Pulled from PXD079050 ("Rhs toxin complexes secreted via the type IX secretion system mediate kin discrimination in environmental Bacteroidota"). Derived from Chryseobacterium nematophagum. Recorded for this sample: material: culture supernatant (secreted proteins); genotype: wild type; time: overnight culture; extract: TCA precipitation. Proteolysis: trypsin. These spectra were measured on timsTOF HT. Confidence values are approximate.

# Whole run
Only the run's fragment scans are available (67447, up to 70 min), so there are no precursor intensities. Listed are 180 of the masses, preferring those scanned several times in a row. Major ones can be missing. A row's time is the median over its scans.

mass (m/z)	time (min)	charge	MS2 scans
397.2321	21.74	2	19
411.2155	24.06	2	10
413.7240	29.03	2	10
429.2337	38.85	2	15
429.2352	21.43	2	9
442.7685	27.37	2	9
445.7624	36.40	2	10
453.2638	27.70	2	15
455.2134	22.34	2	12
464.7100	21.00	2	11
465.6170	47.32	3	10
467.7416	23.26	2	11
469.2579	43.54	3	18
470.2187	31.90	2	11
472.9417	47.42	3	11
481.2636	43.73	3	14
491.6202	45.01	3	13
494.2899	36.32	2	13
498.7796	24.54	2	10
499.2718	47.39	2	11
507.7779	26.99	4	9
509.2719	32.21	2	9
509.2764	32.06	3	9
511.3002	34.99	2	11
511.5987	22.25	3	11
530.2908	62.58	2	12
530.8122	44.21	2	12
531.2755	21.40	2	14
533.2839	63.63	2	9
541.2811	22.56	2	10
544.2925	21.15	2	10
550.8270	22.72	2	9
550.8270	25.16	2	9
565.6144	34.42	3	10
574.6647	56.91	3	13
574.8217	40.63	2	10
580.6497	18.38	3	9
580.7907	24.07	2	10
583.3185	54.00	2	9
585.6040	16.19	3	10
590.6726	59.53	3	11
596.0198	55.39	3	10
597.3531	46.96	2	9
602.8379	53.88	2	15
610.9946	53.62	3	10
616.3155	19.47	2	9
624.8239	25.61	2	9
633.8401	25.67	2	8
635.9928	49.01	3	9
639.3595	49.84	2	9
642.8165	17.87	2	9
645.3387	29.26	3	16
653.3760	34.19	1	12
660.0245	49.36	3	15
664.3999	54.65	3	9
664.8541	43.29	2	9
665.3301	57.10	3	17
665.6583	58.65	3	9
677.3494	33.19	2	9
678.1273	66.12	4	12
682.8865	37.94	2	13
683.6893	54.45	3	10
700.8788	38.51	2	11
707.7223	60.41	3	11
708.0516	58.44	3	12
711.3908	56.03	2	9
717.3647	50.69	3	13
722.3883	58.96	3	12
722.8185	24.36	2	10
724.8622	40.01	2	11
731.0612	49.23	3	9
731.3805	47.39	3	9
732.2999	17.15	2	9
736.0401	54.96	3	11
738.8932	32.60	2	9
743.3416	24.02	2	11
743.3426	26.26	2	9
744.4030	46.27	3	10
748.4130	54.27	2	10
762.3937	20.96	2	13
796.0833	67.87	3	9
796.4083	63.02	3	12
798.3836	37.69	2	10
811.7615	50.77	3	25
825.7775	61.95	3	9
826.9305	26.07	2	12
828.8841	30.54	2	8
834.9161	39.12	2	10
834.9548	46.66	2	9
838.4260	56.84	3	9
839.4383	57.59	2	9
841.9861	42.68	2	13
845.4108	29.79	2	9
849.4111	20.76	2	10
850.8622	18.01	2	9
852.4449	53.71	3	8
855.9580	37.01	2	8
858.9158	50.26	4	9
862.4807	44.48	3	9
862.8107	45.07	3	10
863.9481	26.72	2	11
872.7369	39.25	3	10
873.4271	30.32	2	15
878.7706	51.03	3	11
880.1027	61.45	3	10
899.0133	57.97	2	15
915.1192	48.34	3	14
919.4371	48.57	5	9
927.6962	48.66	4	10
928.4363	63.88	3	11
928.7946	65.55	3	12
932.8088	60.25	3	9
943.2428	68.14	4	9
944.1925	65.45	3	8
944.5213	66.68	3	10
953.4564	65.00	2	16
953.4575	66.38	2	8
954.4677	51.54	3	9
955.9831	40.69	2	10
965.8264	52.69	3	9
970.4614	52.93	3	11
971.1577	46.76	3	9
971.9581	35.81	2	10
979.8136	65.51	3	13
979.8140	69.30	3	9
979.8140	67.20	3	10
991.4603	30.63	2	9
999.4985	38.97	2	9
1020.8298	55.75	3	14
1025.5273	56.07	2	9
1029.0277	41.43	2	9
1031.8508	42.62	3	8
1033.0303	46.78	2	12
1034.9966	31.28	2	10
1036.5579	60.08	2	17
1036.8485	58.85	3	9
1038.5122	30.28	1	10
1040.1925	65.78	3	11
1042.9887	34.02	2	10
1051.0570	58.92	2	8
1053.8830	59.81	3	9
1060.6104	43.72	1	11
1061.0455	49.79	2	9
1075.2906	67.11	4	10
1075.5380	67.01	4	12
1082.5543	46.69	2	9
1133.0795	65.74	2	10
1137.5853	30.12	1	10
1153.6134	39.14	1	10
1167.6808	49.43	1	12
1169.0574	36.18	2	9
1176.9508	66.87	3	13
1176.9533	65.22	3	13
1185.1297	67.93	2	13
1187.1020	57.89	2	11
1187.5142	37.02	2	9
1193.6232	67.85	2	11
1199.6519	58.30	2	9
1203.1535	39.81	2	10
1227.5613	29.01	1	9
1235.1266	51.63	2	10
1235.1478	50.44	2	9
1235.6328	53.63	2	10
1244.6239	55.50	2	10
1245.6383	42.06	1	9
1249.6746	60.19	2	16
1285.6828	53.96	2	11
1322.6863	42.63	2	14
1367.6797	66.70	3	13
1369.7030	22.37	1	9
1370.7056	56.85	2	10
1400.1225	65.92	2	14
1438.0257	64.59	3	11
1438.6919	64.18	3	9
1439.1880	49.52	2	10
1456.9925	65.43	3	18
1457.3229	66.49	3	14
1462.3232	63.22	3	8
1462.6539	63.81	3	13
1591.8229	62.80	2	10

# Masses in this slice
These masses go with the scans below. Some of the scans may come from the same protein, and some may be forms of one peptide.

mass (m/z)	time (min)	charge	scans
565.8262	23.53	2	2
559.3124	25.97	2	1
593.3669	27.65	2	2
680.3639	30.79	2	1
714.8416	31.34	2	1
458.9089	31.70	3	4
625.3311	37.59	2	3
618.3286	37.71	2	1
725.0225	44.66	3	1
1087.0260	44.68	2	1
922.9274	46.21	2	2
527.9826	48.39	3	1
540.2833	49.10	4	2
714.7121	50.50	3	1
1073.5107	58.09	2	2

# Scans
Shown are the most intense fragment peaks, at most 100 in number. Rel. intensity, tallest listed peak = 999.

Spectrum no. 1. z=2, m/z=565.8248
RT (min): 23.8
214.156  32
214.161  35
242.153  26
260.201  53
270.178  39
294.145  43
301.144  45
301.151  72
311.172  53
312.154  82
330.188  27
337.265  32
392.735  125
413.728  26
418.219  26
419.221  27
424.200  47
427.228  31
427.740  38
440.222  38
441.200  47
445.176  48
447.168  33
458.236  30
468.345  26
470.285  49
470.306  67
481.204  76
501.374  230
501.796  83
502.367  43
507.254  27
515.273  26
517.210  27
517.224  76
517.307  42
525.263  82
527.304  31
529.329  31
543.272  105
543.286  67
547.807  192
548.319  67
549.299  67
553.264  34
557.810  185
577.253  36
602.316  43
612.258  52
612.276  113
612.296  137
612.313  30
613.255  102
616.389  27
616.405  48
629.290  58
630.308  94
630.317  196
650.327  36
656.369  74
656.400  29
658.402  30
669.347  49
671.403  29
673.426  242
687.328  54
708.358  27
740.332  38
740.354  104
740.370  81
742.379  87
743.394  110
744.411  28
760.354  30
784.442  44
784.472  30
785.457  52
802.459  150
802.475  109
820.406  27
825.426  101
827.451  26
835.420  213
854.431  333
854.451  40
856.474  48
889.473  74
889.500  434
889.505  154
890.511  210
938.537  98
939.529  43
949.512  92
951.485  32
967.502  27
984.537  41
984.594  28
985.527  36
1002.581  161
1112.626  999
Assignment: QLSEGDKILK (very high, 99%)
Protein: Tail-specific protease (D1632_02190, A0A3M7LF46)
Peak identities: y8 at 889.500; b8-17 at 854.431; y6 at 673.426; y4 at 501.374; y8 isotope at 890.511; y9 at 1002.581; y7-18^2 at 392.735; y7 at 802.475; b7-18 at 740.354; b6-17 at 613.255; y9^2 at 501.796; b3-17 at 312.154; int. GDK at 301.151; b3-18 at 311.172; y2 at 260.201; b6-18 at 612.258; y5 at 616.405; b4-17 at 441.200; b9 at 984.537; b4-18 at 440.222; a2 at 214.156; b8-18^2 at 427.228; y6-17 at 656.400; b9-17 at 967.502; b2 at 242.153

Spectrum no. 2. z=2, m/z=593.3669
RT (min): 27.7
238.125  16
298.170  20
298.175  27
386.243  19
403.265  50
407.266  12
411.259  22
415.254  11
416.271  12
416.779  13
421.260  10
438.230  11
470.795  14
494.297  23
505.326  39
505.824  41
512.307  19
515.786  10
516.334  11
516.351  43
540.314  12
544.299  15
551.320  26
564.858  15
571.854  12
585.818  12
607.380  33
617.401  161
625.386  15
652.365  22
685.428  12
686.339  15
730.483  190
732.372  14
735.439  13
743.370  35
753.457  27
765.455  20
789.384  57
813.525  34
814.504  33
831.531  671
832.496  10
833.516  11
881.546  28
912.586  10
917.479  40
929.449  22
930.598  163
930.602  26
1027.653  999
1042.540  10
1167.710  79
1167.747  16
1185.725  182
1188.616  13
Assignment: GTPVTLTIQKK (very high, 99%)
Protein: Tail-specific protease (D1632_02190, A0A3M7LF46)
Peak identities: y9 at 1027.653; y7 at 831.531; y6 at 730.483; precursor at 1185.725; y8 at 930.598; y5 at 617.401; y3 at 403.265; y4 at 516.351; y9-18^2 isotope at 505.824; y9-18^2 at 505.326; y7-18 at 813.525; y7-17 at 814.504; int. TPV at 298.175; b6-18 at 551.320; b7-18 at 652.365; int. PVTL at 411.259; b8-18 at 765.455; y3-17 at 386.243; int. PVTLT at 512.307; y10^2 at 564.858; y7-18^2 at 407.266; y7^2 at 416.271; b5-18 at 438.230; int. VTLT at 415.254; y8-18 at 912.586

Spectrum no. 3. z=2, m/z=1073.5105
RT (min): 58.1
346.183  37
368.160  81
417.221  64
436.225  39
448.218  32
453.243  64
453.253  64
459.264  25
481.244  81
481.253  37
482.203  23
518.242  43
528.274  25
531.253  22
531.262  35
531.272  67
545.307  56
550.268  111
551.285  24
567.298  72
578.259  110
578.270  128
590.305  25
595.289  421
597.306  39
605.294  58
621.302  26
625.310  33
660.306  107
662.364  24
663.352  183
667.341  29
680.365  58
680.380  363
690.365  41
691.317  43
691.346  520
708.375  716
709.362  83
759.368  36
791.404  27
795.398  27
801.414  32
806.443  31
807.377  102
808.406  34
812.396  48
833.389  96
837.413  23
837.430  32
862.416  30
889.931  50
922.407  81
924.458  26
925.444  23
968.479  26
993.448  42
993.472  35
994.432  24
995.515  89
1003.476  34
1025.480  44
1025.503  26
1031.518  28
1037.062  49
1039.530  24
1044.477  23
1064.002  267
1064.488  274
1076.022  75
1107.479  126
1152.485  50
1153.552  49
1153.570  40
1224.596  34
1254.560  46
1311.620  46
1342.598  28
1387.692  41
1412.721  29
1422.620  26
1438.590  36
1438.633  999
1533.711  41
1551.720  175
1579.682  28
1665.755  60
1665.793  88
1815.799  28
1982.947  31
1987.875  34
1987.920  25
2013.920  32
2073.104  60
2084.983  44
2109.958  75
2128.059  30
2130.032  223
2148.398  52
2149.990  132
Assignment: YGFINLPSFNADFENANGR (very high, 99%)
Protein: Tail-specific protease (D1632_02190, A0A3M7LF46)
Peak identities: y13 at 1438.633; b6 at 708.375; b6-17 at 691.346; b5 at 595.289; a6 at 680.380; precursor-18^2 at 1064.488; y14 at 1551.720; y10 at 1107.479; b5-17 at 578.259; y6 at 660.306; y7 at 807.377; y15^2 at 833.389; b4 at 481.244; b3 at 368.160; y8 at 922.407; a5 at 567.298; y4 at 417.221; a4 at 453.253; y15 at 1665.755; y16^2 at 889.931; y11 at 1254.560; y9 at 993.448; b6-18 at 690.365; y14-18 at 1533.711; b10 at 1153.570; y3 at 346.183; y5 at 531.262; b11 at 1224.596; y18 at 1982.947; b9 at 1039.530

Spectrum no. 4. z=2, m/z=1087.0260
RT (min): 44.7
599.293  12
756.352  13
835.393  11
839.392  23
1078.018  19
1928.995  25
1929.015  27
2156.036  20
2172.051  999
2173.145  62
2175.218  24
Assignment: HETKLDDYLNTGDLTFYK (low, 60%)
Protein: Tail-specific protease (D1632_02190, A0A3M7LF46), if the peptide is right
Peak identities: b7 at 839.392; precursor-18^2 at 1078.018

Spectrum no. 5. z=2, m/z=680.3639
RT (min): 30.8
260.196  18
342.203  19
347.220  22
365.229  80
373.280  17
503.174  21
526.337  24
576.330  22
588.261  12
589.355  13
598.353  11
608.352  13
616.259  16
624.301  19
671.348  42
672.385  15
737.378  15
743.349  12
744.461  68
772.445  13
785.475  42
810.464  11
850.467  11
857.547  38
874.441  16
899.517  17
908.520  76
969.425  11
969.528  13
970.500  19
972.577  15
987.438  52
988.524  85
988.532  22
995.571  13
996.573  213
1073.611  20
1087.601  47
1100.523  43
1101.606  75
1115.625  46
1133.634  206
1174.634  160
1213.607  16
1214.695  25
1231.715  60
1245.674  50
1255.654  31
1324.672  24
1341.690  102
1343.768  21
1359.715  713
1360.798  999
Assignment: NASDDIKNEIIK (very high, 99%)
Protein: Tail-specific protease (D1632_02190, A0A3M7LF46)
Peak identities: precursor at 1359.715; y10 at 1174.634; y6 at 744.461; b9 at 987.438; y11 at 1245.674; y9 at 1087.601; b10 at 1100.523; y7 at 857.547; b5 at 503.174; y2 at 260.196; y3 at 373.280; b11 at 1213.607; b6 at 616.259; y8 at 972.577; a6 at 588.261; b9-18 at 969.425; y5-18 at 598.353

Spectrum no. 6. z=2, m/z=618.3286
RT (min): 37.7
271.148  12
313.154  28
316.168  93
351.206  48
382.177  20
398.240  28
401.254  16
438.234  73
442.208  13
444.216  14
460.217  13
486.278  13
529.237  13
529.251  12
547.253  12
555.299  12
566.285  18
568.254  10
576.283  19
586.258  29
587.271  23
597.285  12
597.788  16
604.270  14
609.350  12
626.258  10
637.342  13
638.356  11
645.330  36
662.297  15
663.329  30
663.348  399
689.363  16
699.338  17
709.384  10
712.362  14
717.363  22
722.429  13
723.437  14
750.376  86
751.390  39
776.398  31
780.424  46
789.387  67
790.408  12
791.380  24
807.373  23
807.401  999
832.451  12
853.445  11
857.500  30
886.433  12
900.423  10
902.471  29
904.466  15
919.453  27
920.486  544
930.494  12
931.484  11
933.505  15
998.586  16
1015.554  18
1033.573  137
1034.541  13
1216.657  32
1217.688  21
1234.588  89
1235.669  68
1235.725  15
Assignment: AMIIGSPQSFGK (very high, 99%)
Protein: Tail-specific protease (D1632_02190, A0A3M7LF46)
Peak identities: y8 at 807.401; y9 at 920.486; y6 at 663.348; y10 at 1033.573; b3 at 316.168; y7 at 750.376; y4 at 438.234; y8-18 at 789.387; y3 at 351.206; y6-18 at 645.330; y9-18 at 902.471; int. SPQ at 313.154; y5 at 566.285; y10-18 at 1015.554; b5 at 486.278; int. PQSF at 460.217; b6-18 at 555.299

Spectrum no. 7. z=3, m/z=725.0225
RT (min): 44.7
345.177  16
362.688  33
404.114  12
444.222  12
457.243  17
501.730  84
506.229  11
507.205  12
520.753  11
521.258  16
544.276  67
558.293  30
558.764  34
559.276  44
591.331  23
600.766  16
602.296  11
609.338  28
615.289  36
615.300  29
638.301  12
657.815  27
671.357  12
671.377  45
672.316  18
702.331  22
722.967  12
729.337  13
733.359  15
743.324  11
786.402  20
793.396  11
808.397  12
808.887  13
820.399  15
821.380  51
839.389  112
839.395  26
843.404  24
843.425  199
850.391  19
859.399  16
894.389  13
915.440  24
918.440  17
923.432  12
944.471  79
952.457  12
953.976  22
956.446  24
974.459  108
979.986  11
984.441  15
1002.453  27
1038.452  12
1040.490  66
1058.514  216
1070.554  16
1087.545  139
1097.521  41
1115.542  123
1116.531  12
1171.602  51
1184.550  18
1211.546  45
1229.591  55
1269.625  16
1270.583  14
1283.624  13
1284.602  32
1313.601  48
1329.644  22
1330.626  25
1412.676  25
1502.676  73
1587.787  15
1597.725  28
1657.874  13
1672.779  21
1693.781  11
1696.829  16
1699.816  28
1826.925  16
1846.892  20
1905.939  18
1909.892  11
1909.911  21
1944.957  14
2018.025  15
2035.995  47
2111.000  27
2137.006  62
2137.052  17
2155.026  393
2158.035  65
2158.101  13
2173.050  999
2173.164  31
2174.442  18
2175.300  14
Assignment: HETKLDDYLNTGDLTFYK (very high, 99%)
Protein: Tail-specific protease (D1632_02190, A0A3M7LF46)
Peak identities: precursor at 2173.050; y9 at 1058.514; y7 at 843.425; a9 at 1087.545; b9 at 1115.542; b7 at 839.389; a8 at 974.459; b8^2 at 501.730; y8 at 944.471; b13 at 1502.676; b10 at 1229.591; b7-18 at 821.380; y10 at 1171.602; b11-17 at 1313.601; y17 at 2035.995; y5 at 671.377; b9-18 at 1097.521; b10^2 at 615.289; b6^2 at 362.688; y4 at 558.293; b5 at 609.338; b8 at 1002.453; y14^2 at 839.395; b11 at 1330.626; b5-18 at 591.331; y16^2 at 953.976; y6 at 786.402; b15-17^2 at 850.391; y3 at 457.243; b8-18 at 984.441; b16-18^2 at 923.432; int. LDDY at 507.205; y9-18^2 at 520.753; b13-17^2 at 743.324

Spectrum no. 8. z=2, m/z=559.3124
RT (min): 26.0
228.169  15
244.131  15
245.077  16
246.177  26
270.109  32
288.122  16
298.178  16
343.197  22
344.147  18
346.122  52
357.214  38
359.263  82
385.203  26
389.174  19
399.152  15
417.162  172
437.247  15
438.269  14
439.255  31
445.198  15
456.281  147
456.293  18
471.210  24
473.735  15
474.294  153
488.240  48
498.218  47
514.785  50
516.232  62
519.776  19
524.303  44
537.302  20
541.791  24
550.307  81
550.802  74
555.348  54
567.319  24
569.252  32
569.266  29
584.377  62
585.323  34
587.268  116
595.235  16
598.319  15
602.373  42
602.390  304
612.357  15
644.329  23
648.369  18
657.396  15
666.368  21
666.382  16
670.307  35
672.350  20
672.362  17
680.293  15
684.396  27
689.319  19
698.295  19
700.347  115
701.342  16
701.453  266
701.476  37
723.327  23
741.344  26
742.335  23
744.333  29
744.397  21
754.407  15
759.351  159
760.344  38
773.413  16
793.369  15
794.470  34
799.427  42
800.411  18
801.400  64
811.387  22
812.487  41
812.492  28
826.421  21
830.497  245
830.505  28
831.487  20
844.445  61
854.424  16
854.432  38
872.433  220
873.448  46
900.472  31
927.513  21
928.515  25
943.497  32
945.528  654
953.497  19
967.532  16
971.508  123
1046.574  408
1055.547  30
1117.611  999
Assignment: ATDEVKDLVK (very high, 99%)
Protein: Tail-specific protease (D1632_02190, A0A3M7LF46)
Peak identities: precursor at 1117.611; y8 at 945.528; y9 at 1046.574; y5 at 602.390; y6 at 701.453; y7 at 830.497; b8 at 872.433; b4 at 417.162; b7 at 759.351; y4 at 474.294; y4-18 at 456.281; b9 at 971.508; y3 at 359.263; precursor-18^2 at 550.307; precursor-17^2 at 550.802; b5 at 516.232; y5-18 at 584.377; a8 at 844.445; int. TDE at 346.122; y9-18^2 at 514.785; b5-18 at 498.218; y7-18 at 812.487; int. EVK at 357.214; b3-18 at 270.109; y2 at 246.177; b7-18 at 741.344; y8-17 at 928.515; b7-17 at 742.335; b6 at 644.329; int. VKD at 343.197; y8-18 at 927.513; b9-18 at 953.497; int. DEV at 344.147; b8-18 at 854.424; int. DE at 245.077; b3 at 288.122; b4-18 at 399.152; int. KD at 244.131; y2-18 at 228.169

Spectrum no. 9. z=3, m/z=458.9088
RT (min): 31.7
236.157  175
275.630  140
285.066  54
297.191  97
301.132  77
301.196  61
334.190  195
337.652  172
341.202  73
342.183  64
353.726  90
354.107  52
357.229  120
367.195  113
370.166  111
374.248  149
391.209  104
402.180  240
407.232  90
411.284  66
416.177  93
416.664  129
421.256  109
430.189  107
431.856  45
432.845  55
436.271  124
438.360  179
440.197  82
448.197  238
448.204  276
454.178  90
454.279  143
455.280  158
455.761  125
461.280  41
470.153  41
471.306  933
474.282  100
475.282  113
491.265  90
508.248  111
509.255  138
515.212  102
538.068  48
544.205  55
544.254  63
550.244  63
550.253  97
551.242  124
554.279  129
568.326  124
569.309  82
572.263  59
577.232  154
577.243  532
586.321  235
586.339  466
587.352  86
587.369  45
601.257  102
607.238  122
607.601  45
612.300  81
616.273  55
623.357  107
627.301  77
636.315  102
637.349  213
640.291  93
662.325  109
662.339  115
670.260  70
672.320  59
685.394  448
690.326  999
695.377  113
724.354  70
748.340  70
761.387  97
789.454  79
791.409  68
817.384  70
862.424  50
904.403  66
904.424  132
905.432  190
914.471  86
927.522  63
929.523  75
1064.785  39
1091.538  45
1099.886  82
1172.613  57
Assignment: HYFELVDPAKR (very high, 99%)
Protein: Tail-specific protease (D1632_02190, A0A3M7LF46)
Peak identities: b5 at 690.326; y4 at 471.306; b4 at 577.243; y5 at 586.339; y6 at 685.394; b3 at 448.197; y4^2 at 236.157; y3 at 374.248; y4-17 at 454.279; b7 at 904.424; y8-17^2 at 455.761; y5-18 at 568.326; y3-17 at 357.229; b3-18 at 430.189; int. PAK at 297.191; y5-17 at 569.309; b2 at 301.132; y8 at 927.522; b5-18 at 672.320

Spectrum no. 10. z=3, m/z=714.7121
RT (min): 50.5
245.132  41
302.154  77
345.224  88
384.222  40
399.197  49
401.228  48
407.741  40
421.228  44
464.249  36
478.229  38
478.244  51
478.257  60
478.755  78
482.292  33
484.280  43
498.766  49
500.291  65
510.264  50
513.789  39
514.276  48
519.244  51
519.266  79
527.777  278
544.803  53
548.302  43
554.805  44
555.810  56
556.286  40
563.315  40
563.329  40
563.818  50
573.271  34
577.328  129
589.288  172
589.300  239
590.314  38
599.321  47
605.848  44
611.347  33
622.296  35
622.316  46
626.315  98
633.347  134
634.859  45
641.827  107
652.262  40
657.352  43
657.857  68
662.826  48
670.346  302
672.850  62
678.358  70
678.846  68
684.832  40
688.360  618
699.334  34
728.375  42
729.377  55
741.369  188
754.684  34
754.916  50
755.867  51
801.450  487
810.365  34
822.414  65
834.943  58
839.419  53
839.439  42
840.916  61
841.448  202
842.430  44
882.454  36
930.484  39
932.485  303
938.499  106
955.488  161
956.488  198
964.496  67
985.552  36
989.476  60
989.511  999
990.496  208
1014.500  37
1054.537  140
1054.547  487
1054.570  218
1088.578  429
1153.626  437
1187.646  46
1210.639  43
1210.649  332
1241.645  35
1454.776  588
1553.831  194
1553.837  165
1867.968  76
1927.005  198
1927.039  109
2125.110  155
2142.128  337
Assignment: SKPKDDAVNVVGMLVDEAVR (very high, 99%)
Protein: Tail-specific protease (D1632_02190, A0A3M7LF46)
Peak identities: y9 at 989.511; y6 at 688.360; b14 at 1454.776; b10 at 1054.547; y7 at 801.450; b11 at 1153.626; y10 at 1088.578; precursor at 2142.128; y8 at 932.485; y6-18 at 670.346; b10^2 at 527.777; y5 at 589.300; b8 at 841.448; y18 at 1927.005; b15 at 1553.837; b9 at 955.488; int. PKDDAV at 626.315; y3 at 345.224; b10-17^2 at 519.266; int. GML at 302.154; b16^2 at 834.943; b9^2 at 478.244; y7^2 at 401.228; b13-17^2 at 662.826; y11 at 1187.646; b8^2 at 421.228; y16-18^2 at 842.430; b12 at 1210.639; int. ML at 245.132; int. AVNV at 384.222

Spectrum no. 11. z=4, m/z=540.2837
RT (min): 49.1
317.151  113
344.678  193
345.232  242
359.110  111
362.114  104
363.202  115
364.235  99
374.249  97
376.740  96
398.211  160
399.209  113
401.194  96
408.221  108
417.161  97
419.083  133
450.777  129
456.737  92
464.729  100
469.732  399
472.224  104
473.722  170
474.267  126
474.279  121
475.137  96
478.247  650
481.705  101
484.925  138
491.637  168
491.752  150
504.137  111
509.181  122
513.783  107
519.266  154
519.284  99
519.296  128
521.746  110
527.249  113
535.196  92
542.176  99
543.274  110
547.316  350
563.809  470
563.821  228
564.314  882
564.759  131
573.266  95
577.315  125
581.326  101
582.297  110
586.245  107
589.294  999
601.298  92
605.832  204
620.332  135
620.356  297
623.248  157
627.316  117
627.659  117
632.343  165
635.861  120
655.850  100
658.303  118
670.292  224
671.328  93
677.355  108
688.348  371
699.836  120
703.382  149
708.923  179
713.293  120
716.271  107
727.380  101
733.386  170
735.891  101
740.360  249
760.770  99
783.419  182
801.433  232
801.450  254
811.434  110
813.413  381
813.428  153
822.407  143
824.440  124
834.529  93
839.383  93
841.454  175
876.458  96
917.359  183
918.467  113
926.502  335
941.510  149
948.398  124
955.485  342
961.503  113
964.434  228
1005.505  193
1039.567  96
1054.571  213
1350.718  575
Relative to scan 10, the neutral mass is about 15.99 Da heavier. The peaks in common include scan 10's b8, b9, b9^2, b10, y5 and y7. Moved by the same mass: that scan's y9 to 1005.505.
Assignment: SKPKDDAVNVVGM[+15.9949]LVDEAVR (very high, 99%)
Protein: Tail-specific protease (D1632_02190, A0A3M7LF46)
Peak identities: y5 at 589.294; b9^2 at 478.247; b9-17^2 at 469.732; b9 at 955.485; y7 at 801.450; b10 at 1054.571; b12^2 at 605.832; y9 at 1005.505; b8 at 841.454; b10-17^2 at 519.266; y9-64 at 941.510; y4 at 474.267; b11^2 at 577.315; int. PKDDA at 527.249; b14-17^2 at 727.380; b14^2 at 735.891; b6 at 671.328

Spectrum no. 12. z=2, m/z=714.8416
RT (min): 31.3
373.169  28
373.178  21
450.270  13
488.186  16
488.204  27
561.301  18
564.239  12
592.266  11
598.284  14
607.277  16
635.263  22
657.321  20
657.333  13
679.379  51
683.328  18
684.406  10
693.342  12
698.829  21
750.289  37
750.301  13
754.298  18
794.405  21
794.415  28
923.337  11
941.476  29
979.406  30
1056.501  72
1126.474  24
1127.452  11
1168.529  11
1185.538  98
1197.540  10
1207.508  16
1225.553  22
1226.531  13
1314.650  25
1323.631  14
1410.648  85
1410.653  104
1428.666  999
Assignment: DKEDFDTQFVGK (very high, 99%)
Protein: Tail-specific protease (D1632_02190, A0A3M7LF46)
Peak identities: precursor at 1428.666; y10 at 1185.538; y9 at 1056.501; y6 at 679.379; b6 at 750.289; b8 at 979.406; y8 at 941.476; b3 at 373.169; b4 at 488.204; b9 at 1126.474; b5 at 635.263; b10 at 1225.553; y7 at 794.405; y11^2 at 657.321; y5-17 at 561.301; b10-18 at 1207.508; a5 at 607.277; y4 at 450.270; y10-17 at 1168.529; a10 at 1197.540

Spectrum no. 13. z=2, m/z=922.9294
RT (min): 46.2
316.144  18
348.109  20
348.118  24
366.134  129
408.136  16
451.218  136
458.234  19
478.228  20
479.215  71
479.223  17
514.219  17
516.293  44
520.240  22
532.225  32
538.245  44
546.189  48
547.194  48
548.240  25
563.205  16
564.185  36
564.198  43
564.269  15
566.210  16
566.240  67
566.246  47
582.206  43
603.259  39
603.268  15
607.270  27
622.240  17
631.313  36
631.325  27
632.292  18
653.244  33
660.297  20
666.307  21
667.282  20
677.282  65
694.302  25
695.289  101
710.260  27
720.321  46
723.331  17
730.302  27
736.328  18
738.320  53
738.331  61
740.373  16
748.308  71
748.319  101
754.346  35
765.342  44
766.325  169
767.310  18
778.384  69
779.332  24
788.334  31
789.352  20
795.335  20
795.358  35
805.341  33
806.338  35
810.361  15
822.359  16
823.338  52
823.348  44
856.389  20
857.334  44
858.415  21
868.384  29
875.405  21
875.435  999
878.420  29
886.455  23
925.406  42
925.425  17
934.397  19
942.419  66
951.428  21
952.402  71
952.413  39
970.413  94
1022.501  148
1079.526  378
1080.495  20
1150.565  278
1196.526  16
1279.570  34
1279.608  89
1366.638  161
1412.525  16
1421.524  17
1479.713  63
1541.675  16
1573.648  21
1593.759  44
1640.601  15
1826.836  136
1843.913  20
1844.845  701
Assignment: YSNISEAGFPFDNNIR isolated at M+1 (high, 90%)
Protein: Right-handed parallel beta-helix repeat-containing protein (D1632_18045, A0A3M7L648)
Peak identities: y7 at 875.435; y9 at 1079.526; y10 at 1150.565; y12 at 1366.638; y8 at 1022.501; b7-17 at 748.319; y11 at 1279.608; b9-17 at 952.402; y6 at 778.384; b6-17 at 677.282; y13 at 1479.713; y14 at 1593.759; y4 at 516.293; b7 at 765.342; y5 at 631.313; b8-17 isotope at 806.338; b8-17 at 805.341; b6 at 694.302; b5-17 at 548.240; b3-17 at 348.118; a6 at 666.307; b9-18 at 951.428; y7-17 at 858.415; b4 at 478.228; b11-17 at 1196.526; y13^2 at 740.373; b8 at 822.359

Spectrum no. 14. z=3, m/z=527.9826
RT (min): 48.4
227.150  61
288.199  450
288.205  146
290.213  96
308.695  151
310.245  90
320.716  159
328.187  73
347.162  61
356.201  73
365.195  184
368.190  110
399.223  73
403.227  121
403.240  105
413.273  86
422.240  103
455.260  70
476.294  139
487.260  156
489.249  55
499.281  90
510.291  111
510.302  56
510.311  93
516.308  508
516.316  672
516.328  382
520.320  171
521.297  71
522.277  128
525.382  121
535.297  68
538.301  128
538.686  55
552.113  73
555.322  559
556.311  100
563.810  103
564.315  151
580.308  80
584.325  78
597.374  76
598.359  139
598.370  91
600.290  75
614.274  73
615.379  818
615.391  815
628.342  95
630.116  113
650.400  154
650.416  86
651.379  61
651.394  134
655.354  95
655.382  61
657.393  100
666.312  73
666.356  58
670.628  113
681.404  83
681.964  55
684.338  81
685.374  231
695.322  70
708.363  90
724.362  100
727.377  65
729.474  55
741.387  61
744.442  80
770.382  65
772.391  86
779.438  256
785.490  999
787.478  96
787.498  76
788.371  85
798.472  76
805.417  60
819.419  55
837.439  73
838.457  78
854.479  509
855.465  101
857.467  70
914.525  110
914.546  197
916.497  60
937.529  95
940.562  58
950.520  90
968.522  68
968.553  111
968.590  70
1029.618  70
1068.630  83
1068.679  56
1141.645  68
Assignment: LKAQNIEGIVLDLR (very high, 99%)
Protein: Tail-specific protease (D1632_02190, A0A3M7LF46)
Peak identities: y7 at 785.490; y5 at 615.379; y4 at 516.316; b5 at 555.322; b8 at 854.479; b7-18 at 779.438; b6-18 at 650.400; y2 at 288.205; y5-17 at 598.359; b5-17 at 538.301; y3 at 403.227; y8 at 914.525; y4-17 at 499.281; b9-17 at 950.520; y5-18 at 597.374; int. VLD at 328.187; b7^2 at 399.223; b8-17 at 837.439; y10 at 1141.645; b6-17 at 651.379

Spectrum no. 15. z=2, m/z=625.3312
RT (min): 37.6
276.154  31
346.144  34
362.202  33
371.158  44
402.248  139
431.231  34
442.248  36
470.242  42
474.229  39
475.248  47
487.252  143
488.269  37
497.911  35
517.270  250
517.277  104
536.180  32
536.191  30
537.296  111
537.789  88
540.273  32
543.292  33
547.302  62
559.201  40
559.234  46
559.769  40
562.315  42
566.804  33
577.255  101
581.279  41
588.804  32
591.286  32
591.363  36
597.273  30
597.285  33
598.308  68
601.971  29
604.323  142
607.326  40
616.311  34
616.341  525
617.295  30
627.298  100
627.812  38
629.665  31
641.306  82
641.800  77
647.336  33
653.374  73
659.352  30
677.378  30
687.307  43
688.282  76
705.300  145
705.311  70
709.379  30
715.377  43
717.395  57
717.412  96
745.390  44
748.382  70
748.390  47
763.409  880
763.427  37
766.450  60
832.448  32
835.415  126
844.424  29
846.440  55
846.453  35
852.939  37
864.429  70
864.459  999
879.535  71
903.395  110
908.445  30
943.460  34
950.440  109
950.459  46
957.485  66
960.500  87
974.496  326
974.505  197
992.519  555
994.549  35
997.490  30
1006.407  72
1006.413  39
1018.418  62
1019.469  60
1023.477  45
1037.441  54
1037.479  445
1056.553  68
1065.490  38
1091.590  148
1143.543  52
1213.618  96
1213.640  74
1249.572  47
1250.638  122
Assignment: GTVQTFVDLNR (very high, 99%)
Protein: Tail-specific protease (D1632_02190, A0A3M7LF46)
Peak identities: y7 at 864.459; y6 at 763.409; y8 at 992.519; y5 at 616.341; y4 at 517.270; y8-18 at 974.505; y9 at 1091.590; b5 at 487.252; y3 at 402.248; y9-18^2 at 537.296; y9-17^2 at 537.789; b7-18 at 715.377; y7-18 at 846.453; b6-18 at 616.311; b6-17 at 617.295

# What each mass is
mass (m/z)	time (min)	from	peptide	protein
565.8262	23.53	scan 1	QLSEGDKILK	Tail-specific protease (A0A3M7LF46)
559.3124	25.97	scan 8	ATDEVKDLVK	Tail-specific protease (A0A3M7LF46)
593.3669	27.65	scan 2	GTPVTLTIQKK	Tail-specific protease (A0A3M7LF46)
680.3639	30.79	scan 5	NASDDIKNEIIK	Tail-specific protease (A0A3M7LF46)
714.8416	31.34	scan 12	DKEDFDTQFVGK	Tail-specific protease (A0A3M7LF46)
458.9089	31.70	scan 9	HYFELVDPAKR	Tail-specific protease (A0A3M7LF46)
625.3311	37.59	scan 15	GTVQTFVDLNR	Tail-specific protease (A0A3M7LF46)
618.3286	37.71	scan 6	AMIIGSPQSFGK	Tail-specific protease (A0A3M7LF46)
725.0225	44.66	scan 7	HETKLDDYLNTGDLTFYK	Tail-specific protease (A0A3M7LF46)
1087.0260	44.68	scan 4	HETKLDDYLNTGDLTFYK (uncertain)	Tail-specific protease (A0A3M7LF46), if the peptide is right
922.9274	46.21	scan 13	YSNISEAGFPFDNNIR isolated at M+1	Right-handed parallel beta-helix repeat-containing protein (A0A3M7L648)
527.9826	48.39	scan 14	LKAQNIEGIVLDLR	Tail-specific protease (A0A3M7LF46)
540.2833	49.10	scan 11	SKPKDDAVNVVGM[+15.9949]LVDEAVR	Tail-specific protease (A0A3M7LF46)
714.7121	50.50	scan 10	SKPKDDAVNVVGMLVDEAVR	Tail-specific protease (A0A3M7LF46)
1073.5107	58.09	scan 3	YGFINLPSFNADFENANGR	Tail-specific protease (A0A3M7LF46)

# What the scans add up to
- Scans 1, 2, 3, 5, 6, 7, 8, 9, 10, 11, 12, 14 and 15: 12 peptides of Tail-specific protease (D1632_02190, A0A3M7LF46). These scans cover residues 65-75, 88-105, 210-219, 256-267, 298-307, 310-329, 336-346, 380-424 and 498-520 of its 709 residues. Scan 4 may belong here too.